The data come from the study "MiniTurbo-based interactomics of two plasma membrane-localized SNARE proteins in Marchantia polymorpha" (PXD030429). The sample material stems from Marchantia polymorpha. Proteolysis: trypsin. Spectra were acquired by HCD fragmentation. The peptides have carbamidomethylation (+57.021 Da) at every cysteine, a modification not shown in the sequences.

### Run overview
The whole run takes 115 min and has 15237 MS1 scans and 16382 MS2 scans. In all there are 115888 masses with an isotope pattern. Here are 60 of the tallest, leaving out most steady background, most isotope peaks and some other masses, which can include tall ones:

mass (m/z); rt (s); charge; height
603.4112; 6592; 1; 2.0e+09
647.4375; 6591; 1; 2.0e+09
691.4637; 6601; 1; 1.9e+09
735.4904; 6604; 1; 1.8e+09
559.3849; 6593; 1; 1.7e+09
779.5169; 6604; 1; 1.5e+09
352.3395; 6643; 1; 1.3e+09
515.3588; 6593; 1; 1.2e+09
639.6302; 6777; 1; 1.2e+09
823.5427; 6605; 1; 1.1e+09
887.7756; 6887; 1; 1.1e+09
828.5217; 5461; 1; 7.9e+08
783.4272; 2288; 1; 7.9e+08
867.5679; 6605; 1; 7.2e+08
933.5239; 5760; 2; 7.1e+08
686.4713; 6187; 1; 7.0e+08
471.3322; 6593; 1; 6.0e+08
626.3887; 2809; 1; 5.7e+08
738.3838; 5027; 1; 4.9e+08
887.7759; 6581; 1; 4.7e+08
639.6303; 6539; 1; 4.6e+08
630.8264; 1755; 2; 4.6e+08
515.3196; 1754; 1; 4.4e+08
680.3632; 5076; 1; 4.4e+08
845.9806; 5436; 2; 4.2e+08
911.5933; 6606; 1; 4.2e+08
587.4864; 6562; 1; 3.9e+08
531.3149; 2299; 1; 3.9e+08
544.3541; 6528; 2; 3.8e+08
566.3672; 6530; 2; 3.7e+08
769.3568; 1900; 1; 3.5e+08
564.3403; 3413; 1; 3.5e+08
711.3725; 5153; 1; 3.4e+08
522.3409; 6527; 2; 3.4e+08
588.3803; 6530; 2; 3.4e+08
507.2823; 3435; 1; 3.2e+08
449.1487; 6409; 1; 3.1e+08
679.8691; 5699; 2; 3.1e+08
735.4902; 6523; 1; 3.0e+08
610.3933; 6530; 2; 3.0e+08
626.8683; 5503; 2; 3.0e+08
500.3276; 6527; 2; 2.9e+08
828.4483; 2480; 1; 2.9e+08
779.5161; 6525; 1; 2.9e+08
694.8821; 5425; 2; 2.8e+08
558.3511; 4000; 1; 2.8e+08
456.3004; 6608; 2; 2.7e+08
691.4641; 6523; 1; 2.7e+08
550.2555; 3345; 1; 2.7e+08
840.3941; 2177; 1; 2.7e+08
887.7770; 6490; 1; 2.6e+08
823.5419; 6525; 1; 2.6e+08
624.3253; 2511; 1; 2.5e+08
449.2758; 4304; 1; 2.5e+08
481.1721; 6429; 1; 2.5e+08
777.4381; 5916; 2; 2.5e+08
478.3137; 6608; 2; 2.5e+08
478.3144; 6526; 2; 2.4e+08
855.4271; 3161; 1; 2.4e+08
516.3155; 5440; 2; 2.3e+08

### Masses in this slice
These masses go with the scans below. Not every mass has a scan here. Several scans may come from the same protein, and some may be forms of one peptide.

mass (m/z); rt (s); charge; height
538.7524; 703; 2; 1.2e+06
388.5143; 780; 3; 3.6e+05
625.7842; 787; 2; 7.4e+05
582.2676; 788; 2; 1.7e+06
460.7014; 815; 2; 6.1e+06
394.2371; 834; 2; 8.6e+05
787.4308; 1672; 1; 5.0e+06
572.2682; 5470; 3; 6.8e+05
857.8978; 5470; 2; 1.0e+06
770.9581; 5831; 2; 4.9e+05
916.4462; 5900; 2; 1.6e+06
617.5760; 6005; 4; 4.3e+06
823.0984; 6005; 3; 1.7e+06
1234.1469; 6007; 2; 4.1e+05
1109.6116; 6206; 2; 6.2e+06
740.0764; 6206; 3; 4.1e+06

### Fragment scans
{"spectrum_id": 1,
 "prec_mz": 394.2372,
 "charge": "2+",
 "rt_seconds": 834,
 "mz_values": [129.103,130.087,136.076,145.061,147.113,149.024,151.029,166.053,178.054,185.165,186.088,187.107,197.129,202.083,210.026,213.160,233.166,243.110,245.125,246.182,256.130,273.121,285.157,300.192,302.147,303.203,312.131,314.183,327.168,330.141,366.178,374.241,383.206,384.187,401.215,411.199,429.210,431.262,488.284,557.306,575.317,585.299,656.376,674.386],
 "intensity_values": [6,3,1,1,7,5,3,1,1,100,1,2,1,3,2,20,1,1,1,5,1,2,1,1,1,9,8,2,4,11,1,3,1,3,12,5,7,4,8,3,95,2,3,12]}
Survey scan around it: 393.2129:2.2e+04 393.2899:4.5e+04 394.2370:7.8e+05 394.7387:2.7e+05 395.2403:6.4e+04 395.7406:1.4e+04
Peaks accounted for:
  129.103 y1-H2O
  130.087 y1-NH3
  145.061 int(SG)
  147.113 y1
  185.165 a2
  186.088 int(GGA)
  187.107 int(VS)
  202.083 int(SGG)
  213.160 b2
  243.110 int(GGAG)
  246.182 y2
  273.121 int(SGGA)
  285.157 int(GAGV)
  300.192 b3
  303.203 y3
  374.241 y4
  431.262 y5
  488.284 y6
  557.306 y7-H2O
  575.317 y7
  656.376 y8-H2O
  674.386 y8
Plausible peptides:
1. LVSGGAGVK | very high, 99%
From: D-3-phosphoglycerate dehydrogenase (MARPO_0030s0029, A0A2R6X868)

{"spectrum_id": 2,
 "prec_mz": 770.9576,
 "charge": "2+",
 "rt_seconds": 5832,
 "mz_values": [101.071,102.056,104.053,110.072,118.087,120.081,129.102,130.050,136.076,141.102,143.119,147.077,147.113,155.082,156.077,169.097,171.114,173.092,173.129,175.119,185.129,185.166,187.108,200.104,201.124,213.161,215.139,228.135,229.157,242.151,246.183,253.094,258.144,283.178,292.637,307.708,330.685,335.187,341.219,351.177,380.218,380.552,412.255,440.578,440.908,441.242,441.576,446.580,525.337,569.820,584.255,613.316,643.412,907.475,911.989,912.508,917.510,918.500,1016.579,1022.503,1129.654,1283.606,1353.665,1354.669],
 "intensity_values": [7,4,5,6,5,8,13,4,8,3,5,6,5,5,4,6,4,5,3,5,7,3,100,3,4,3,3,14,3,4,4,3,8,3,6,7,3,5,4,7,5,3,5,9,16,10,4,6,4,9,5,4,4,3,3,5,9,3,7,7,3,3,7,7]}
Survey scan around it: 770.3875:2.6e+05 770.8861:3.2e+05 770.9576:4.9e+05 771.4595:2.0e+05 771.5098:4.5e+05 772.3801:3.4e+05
Peaks accounted for:
  101.071 imm. Q
  129.102 y1-H2O
  147.113 y1
  185.129 b2
  229.157 y2-NH3
  246.183 y2
  412.255 b4
  525.337 b5
  917.510 y10
  1016.579 y11
  1129.654 y12
Plausible peptides:
1. LAVQLVSGGAGVKDVK | high, 90%
From: D-3-phosphoglycerate dehydrogenase (MARPO_0030s0029, A0A2R6X868)

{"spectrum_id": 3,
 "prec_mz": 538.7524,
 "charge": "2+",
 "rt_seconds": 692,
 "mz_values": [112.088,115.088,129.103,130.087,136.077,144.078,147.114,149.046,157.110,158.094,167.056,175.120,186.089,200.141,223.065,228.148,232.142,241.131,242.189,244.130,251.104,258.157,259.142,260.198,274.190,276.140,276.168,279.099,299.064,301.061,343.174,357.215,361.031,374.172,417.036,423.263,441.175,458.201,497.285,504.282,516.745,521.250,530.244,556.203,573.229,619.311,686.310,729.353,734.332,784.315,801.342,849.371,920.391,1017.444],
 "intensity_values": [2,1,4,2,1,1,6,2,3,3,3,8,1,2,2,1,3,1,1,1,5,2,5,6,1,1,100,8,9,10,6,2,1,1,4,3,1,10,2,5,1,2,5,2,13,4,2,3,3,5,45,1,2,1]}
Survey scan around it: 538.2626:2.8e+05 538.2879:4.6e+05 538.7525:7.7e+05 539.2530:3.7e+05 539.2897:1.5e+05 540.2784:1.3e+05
Peaks accounted for:
  112.088 imm. R-NH3
  157.110 y1-H2O
  158.094 y1-NH3
  175.120 y1
  228.148 b2
  244.130 y4-NH3 2+
  258.157 y2-H2O
  259.142 y2-NH3
  276.168 y2
  343.174 b3
  374.172 y3-NH3
  441.175 b4-NH3
  458.201 b4
  504.282 y4
  530.244 precursor-NH3 2+
  556.203 b5-NH3
  573.229 b5
  619.311 y5
  686.310 b6
  734.332 y6
  784.315 b7-NH3
  801.342 b7
  849.371 y7
  920.391 y8
Plausible peptides:
1. RADDDLDTR | very high, 99%
From: D-3-phosphoglycerate dehydrogenase (MARPO_0030s0029, A0A2R6X868)

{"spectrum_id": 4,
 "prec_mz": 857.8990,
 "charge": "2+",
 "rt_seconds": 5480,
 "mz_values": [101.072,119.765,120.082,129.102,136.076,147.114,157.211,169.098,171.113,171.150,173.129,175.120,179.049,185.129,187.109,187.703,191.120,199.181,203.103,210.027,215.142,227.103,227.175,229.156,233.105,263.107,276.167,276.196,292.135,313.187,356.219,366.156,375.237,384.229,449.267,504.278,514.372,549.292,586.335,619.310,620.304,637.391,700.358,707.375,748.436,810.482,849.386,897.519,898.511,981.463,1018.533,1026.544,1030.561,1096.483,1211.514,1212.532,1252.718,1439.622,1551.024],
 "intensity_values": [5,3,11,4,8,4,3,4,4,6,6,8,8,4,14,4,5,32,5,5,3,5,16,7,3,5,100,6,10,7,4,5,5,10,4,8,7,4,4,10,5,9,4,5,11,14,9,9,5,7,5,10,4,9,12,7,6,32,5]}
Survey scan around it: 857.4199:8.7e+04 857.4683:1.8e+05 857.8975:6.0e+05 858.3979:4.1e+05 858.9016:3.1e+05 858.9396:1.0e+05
Against scan 3, the neutral mass is about 638.29 Da heavier. Recurring here: that scan's y1, y2, y4 and y5. Moved by the same mass: that scan's b3 to 981.463 (b9 here), b4 to 1096.483 (b10 here), b5 to 1211.514 (b11 here), b7 to 1439.622 (b13 here).
Peaks accounted for:
  136.076 imm. Y
  173.129 a2
  175.120 y1
  276.167 y2
  504.278 y4
  619.310 y5
  849.386 precursor-NH3 2+
  981.463 b9
  1096.483 b10
  1211.514 b11
  1439.622 b13
Plausible peptides:
1. VTYTSSRADDDLDTR | high, 90%
From: D-3-phosphoglycerate dehydrogenase (MARPO_0030s0029, A0A2R6X868)

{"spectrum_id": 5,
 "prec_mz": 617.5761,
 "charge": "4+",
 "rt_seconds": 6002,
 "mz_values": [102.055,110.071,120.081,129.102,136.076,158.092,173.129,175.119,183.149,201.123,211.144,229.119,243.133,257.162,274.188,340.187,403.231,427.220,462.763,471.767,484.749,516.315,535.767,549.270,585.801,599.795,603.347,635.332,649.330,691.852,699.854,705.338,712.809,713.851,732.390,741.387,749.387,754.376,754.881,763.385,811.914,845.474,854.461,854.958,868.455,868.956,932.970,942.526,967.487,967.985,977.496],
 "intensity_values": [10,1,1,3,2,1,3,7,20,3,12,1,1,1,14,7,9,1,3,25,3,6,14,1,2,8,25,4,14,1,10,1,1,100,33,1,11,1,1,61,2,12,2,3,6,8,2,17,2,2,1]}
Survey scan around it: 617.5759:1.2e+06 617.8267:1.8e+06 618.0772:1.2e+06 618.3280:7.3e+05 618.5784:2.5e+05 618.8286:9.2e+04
Peaks accounted for:
  102.055 imm. E
  158.092 y1-NH3
  173.129 a2
  175.119 y1
  183.149 int(PL-CO)
  201.123 b2
  211.144 int(PL)
  229.119 int(VE)
  243.133 int(LE)
  257.162 y2-NH3
  274.188 y2
  340.187 int(PLE)
  403.231 y3
  427.220 int(PLES)
  462.763 y8-H2O 2+
  471.767 y8 2+
  516.315 y4
  535.767 b9 2+
  599.795 b11 2+
  603.347 y5
  649.330 b12 2+
  705.338 b13-NH3 2+
  713.851 b13 2+
  732.390 y6
  763.385 b14 2+
  811.914 b15 2+
  845.474 y7
  932.970 b17 2+
  942.526 y8
  967.487 b18-H2O 2+
  967.985 b18-NH3 2+
Plausible peptides:
1. ISEERRPSDGAVEVPLESIEVR | very high, 99%
From: D-3-phosphoglycerate dehydrogenase (MARPO_0030s0029, A0A2R6X868)

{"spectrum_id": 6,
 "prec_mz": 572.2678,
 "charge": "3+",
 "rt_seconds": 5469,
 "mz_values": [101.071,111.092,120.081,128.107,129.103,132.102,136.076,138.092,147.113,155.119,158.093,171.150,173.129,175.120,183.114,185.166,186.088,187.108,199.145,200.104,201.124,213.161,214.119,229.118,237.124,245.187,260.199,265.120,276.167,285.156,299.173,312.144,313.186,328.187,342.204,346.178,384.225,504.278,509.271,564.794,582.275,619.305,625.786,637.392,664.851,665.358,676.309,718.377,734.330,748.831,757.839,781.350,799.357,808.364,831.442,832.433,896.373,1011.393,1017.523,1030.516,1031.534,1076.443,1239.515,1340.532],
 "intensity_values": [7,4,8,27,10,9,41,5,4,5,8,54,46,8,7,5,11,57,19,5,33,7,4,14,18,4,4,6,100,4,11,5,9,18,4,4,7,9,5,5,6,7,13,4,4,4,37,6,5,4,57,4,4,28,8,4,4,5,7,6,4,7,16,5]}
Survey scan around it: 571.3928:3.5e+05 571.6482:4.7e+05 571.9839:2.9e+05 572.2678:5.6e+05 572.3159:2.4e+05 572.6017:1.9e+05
The same neutral mass as scan 4, in a different charge state and at about the same time. Shared peaks include that scan's y1, y2, y4 and y5.
Peaks accounted for:
  136.076 imm. Y
  158.093 y1-NH3
  173.129 a2
  175.120 y1
  183.114 b2-H2O
  201.124 b2
  229.118 int(DL)
  237.124 int(TY-CO)
  265.120 int(TY)
  276.167 y2
  346.178 b3-H2O
  504.278 y4
  582.275 y10 2+
  619.305 y5
  625.786 y11 2+
  676.309 y12 2+
  734.330 y6
  748.831 y13-H2O 2+
  757.839 y13 2+
  799.357 y14-H2O 2+
  808.364 y14 2+
Plausible peptides:
1. VTYTSSRADDDLDTR | very high, 99%
From: D-3-phosphoglycerate dehydrogenase (MARPO_0030s0029, A0A2R6X868)

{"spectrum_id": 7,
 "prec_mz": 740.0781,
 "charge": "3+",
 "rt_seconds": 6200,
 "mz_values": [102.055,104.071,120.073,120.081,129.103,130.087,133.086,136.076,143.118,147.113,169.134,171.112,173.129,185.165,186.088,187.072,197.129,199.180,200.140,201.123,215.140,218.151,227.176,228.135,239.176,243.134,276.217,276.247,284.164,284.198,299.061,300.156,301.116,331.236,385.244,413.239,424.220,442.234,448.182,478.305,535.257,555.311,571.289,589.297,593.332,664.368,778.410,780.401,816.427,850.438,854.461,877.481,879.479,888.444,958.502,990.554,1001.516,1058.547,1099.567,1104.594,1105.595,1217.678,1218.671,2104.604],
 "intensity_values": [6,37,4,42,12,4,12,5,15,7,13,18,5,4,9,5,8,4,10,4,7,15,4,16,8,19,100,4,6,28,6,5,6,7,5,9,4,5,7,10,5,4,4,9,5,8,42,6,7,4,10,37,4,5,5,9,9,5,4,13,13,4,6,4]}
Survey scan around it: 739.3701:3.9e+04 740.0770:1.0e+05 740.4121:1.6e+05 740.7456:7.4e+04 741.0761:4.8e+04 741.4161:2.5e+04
Peaks accounted for:
  102.055 imm. E
  120.081 imm. F
  129.103 y1-H2O
  130.087 y1-NH3
  143.118 a2
  147.113 y1
  169.134 int(PV-CO)
  171.112 b2
  186.088 int(NA)
  187.072 int(AD)
  197.129 int(PV)
  199.180 int(LI-CO)
  200.140 y2-H2O
  201.123 y2-NH3
  215.140 int(IE-CO)
  218.151 y2
  227.176 int(LI)
  228.135 int(IN)
  243.134 int(IE)
  284.198 b3
  301.116 int(NAD)
  331.236 y3
  385.244 a4
  413.239 b4
  442.234 int(PVSSA)
  448.182 int(NADF)
  478.305 y4
  589.297 int(PVSSAF)
  593.332 y5
  664.368 y6
  778.410 y7
  854.461 b9
  877.481 y8
  990.554 y9
  1001.516 b10
  1104.594 y10
  1105.595 y10 13C
  1217.678 y11
  1218.671 y11 13C
Plausible peptides:
1. GLIEPVSSAFINLVNADFIAK | very high, 99%
From: D-3-phosphoglycerate dehydrogenase (MARPO_0030s0029, A0A2R6X868)

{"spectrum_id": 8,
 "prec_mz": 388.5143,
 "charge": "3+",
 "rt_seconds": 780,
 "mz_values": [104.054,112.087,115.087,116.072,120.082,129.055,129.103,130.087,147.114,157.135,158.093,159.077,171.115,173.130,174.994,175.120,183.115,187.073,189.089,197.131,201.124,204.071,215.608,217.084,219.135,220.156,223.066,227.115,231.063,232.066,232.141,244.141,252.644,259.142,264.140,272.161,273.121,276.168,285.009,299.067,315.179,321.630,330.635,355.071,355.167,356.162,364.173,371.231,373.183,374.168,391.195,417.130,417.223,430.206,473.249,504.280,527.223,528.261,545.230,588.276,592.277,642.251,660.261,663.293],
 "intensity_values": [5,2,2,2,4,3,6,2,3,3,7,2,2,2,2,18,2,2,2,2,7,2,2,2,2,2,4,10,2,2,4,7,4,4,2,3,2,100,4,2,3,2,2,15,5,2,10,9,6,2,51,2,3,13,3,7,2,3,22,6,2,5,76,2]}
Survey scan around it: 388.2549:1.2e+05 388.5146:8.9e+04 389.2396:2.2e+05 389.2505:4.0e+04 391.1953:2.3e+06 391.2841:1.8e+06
Relative to scan 3, this peptide measures about 87.03 Da heavier. The peaks in common include that scan's y1, y2 and y4. Shifted by that mass: that scan's b2 to 315.179 (b3 here), b3 to 430.206 (b4 here), b4 to 545.230 (b5 here), b5 to 660.261 (b6 here).
Peaks accounted for:
  112.087 imm. R-NH3
  158.093 b3 2+
  159.077 int(AD-CO)
  175.120 y1
  187.073 int(AD)
  189.089 int(DT-CO)
  215.608 b4 2+
  217.084 int(DT)
  227.115 b2-NH3
  231.063 int(DD)
  244.141 b2
  252.644 y4 2+
  259.142 y2-NH3
  273.121 b5 2+
  276.168 y2
  315.179 b3
  321.630 b6-H2O 2+
  330.635 b6 2+
  373.183 y3-H2O
  374.168 y3-NH3
  391.195 y3
  417.130 int(ADDD)
  430.206 b4
  504.280 y4
  527.223 b5-H2O
  545.230 b5
  642.251 b6-H2O
  660.261 b6
Plausible peptides:
1. SRADDDLDTR | very high, 99%
From: D-3-phosphoglycerate dehydrogenase (MARPO_0030s0029, A0A2R6X868)

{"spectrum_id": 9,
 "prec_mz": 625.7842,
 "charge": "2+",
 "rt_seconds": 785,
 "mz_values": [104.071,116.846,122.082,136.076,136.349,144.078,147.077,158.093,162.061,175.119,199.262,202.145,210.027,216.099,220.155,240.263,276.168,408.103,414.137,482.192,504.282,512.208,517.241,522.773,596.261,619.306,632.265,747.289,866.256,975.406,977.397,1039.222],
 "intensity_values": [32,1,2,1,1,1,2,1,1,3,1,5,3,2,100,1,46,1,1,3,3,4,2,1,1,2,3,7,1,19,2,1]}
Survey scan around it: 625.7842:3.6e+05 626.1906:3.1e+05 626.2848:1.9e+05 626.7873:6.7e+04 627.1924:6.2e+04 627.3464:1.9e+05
Compared with scan 8, this peptide measures about 87.03 Da heavier. The peaks in common include scan 8's y1, y2 and y4. Moved by the same mass: that scan's b4 to 517.241 (b5 here), b5 to 632.265 (b6 here), b6 to 747.289 (b7 here).
Peaks accounted for:
  147.077 a2
  158.093 y1-NH3
  175.119 y1
  276.168 y2
  504.282 y4
  517.241 b5
  619.306 y5
  632.265 b6
  747.289 b7
  975.406 b9
Plausible peptides:
1. SSRADDDLDTR | very high, 99%
From: D-3-phosphoglycerate dehydrogenase (MARPO_0030s0029, A0A2R6X868)

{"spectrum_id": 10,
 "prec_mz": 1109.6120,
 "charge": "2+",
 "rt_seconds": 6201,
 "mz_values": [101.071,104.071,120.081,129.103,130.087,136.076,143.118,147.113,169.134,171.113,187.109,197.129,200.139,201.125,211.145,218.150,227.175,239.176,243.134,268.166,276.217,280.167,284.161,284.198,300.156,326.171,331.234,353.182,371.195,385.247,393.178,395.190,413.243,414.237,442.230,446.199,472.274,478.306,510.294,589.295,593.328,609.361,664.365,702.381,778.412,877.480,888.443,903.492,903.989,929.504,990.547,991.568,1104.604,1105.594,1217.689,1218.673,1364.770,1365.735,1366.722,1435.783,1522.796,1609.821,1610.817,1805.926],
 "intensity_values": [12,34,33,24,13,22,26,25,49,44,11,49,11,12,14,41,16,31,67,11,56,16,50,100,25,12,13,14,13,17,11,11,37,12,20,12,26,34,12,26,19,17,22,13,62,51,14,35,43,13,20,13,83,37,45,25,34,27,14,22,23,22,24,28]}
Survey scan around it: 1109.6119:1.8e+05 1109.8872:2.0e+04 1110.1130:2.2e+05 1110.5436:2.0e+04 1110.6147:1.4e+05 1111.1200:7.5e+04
The same neutral mass as scan 7, in a different charge state and at about the same time. Shared peaks include scan 7's y3, y4, y5, y6, y7, y8, y10 and y11.
Peaks accounted for:
  120.081 imm. F
  129.103 y1-H2O
  130.087 y1-NH3
  143.118 a2
  147.113 y1
  169.134 int(PV-CO)
  171.113 b2
  187.109 int(VS)
  197.129 int(PV)
  200.139 y2-H2O
  201.125 y2-NH3
  218.150 y2
  227.175 int(LI)
  243.134 int(IE)
  284.161 int(PVS)
  284.198 b3
  326.171 int(EPV)
  331.234 y3
  371.195 int(PVSS)
  385.247 a4
  393.178 int(SSAF)
  413.243 b4
  442.230 int(PVSSA)
  478.306 y4
  510.294 b5
  589.295 int(PVSSAF)
  593.328 y5
  609.361 b6
  664.365 y6
  778.412 y7
  877.480 y8
  903.492 y17 2+
  903.989 y17 2+ 13C
  1104.604 y10
  1217.689 y11
  1364.770 y12
  1435.783 y13
Plausible peptides:
1. GLIEPVSSAFINLVNADFIAK | very high, 99%
From: D-3-phosphoglycerate dehydrogenase (MARPO_0030s0029, A0A2R6X868)

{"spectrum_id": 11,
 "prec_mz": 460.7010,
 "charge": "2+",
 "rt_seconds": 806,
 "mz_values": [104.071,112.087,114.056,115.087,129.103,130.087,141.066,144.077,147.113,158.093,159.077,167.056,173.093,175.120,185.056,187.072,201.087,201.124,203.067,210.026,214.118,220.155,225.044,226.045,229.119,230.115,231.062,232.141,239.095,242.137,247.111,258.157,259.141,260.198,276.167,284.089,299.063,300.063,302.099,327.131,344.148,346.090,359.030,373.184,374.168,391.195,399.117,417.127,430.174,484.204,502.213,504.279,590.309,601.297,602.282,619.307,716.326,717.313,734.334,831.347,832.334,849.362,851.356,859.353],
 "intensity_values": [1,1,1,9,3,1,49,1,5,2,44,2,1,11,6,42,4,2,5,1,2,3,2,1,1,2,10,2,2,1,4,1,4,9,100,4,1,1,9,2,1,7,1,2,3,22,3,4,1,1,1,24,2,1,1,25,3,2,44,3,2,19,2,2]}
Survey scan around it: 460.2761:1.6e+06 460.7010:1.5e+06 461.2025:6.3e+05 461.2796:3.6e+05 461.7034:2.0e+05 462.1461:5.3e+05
Against scan 3, the neutral mass is about 156.10 Da lighter. Recurring here: scan 3's y1, y2, y4, y5, y6 and y7. Shifted by that mass: that scan's b3 to 187.072 (b2 here), b4 to 302.099 (b3 here), b5 to 417.127 (b4 here).
Peaks accounted for:
  112.087 imm. R-NH3
  158.093 y1-NH3
  159.077 a2
  175.120 y1
  187.072 b2
  201.124 int(DL-CO)
  203.067 int(DD-CO)
  229.119 int(DL)
  231.062 int(DD)
  258.157 y2-H2O
  259.141 y2-NH3
  276.167 y2
  284.089 b3-H2O
  302.099 b3
  344.148 int(DDL)
  346.090 int(DDD)
  373.184 y3-H2O
  374.168 y3-NH3
  391.195 y3
  399.117 b4-H2O
  417.127 b4
  504.279 y4
  601.297 y5-H2O
  602.282 y5-NH3
  619.307 y5
  716.326 y6-H2O
  717.313 y6-NH3
  734.334 y6
  831.347 y7-H2O
  832.334 y7-NH3
  849.362 y7
Plausible peptides:
1. ADDDLDTR | very high, 99%
From: D-3-phosphoglycerate dehydrogenase (MARPO_0030s0029, A0A2R6X868)

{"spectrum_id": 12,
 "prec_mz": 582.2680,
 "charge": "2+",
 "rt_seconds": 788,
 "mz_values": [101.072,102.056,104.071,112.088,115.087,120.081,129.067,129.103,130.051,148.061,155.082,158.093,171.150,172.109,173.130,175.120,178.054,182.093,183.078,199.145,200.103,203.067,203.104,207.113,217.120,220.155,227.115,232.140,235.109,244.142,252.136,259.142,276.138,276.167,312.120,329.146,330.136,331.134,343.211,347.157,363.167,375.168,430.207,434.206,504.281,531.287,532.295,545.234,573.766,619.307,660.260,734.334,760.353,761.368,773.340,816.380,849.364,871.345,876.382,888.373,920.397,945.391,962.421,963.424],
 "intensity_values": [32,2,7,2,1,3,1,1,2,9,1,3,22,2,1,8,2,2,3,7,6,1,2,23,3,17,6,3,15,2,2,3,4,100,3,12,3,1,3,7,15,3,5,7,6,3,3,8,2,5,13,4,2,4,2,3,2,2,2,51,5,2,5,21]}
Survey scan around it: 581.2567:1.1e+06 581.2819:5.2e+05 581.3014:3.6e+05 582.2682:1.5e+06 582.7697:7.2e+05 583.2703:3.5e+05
The same neutral mass as scan 8, in a different charge state and at about the same time. The peaks in common include scan 8's b2, b4, b5, b6, y1, y2 and y4.
Peaks accounted for:
  112.088 imm. R-NH3
  158.093 y1-NH3
  175.120 y1
  227.115 b2-NH3
  244.142 b2
  259.142 y2-NH3
  276.167 y2
  430.207 b4
  504.281 y4
  545.234 b5
  619.307 y5
  660.260 b6
  734.334 y6
  773.340 b7
  849.364 y7
  871.345 b8-NH3
  888.373 b8
  920.397 y8
Plausible peptides:
1. SRADDDLDTR | very high, 99%
From: D-3-phosphoglycerate dehydrogenase (MARPO_0030s0029, A0A2R6X868)

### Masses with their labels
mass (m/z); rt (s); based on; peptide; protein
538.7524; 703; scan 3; RADDDLDTR; D-3-phosphoglycerate dehydrogenase (A0A2R6X868)
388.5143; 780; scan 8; SRADDDLDTR; D-3-phosphoglycerate dehydrogenase (A0A2R6X868)
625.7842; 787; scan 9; SSRADDDLDTR; D-3-phosphoglycerate dehydrogenase (A0A2R6X868)
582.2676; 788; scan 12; SRADDDLDTR; D-3-phosphoglycerate dehydrogenase (A0A2R6X868)
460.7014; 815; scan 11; ADDDLDTR; D-3-phosphoglycerate dehydrogenase (A0A2R6X868)
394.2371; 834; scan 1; LVSGGAGVK; D-3-phosphoglycerate dehydrogenase (A0A2R6X868)
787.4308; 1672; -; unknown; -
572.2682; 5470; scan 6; VTYTSSRADDDLDTR; D-3-phosphoglycerate dehydrogenase (A0A2R6X868)
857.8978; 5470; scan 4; VTYTSSRADDDLDTR; D-3-phosphoglycerate dehydrogenase (A0A2R6X868)
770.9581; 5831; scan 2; LAVQLVSGGAGVKDVK; D-3-phosphoglycerate dehydrogenase (A0A2R6X868)
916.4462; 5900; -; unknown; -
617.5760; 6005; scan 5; ISEERRPSDGAVEVPLESIEVR; D-3-phosphoglycerate dehydrogenase (A0A2R6X868)
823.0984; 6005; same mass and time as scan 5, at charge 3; ISEERRPSDGAVEVPLESIEVR; D-3-phosphoglycerate dehydrogenase (A0A2R6X868)
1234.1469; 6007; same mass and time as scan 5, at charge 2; ISEERRPSDGAVEVPLESIEVR; D-3-phosphoglycerate dehydrogenase (A0A2R6X868)
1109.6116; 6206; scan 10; GLIEPVSSAFINLVNADFIAK; D-3-phosphoglycerate dehydrogenase (A0A2R6X868)
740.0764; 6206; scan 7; GLIEPVSSAFINLVNADFIAK; D-3-phosphoglycerate dehydrogenase (A0A2R6X868)

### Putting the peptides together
- Scans 1, 2, 3, 4, 5, 6, 7, 8, 9, 10, 11 and 12: 9 peptides of D-3-phosphoglycerate dehydrogenase (MARPO_0030s0029, A0A2R6X868). These scans cover residues 426-456, 465-485 and 491-512 of its 630 residues.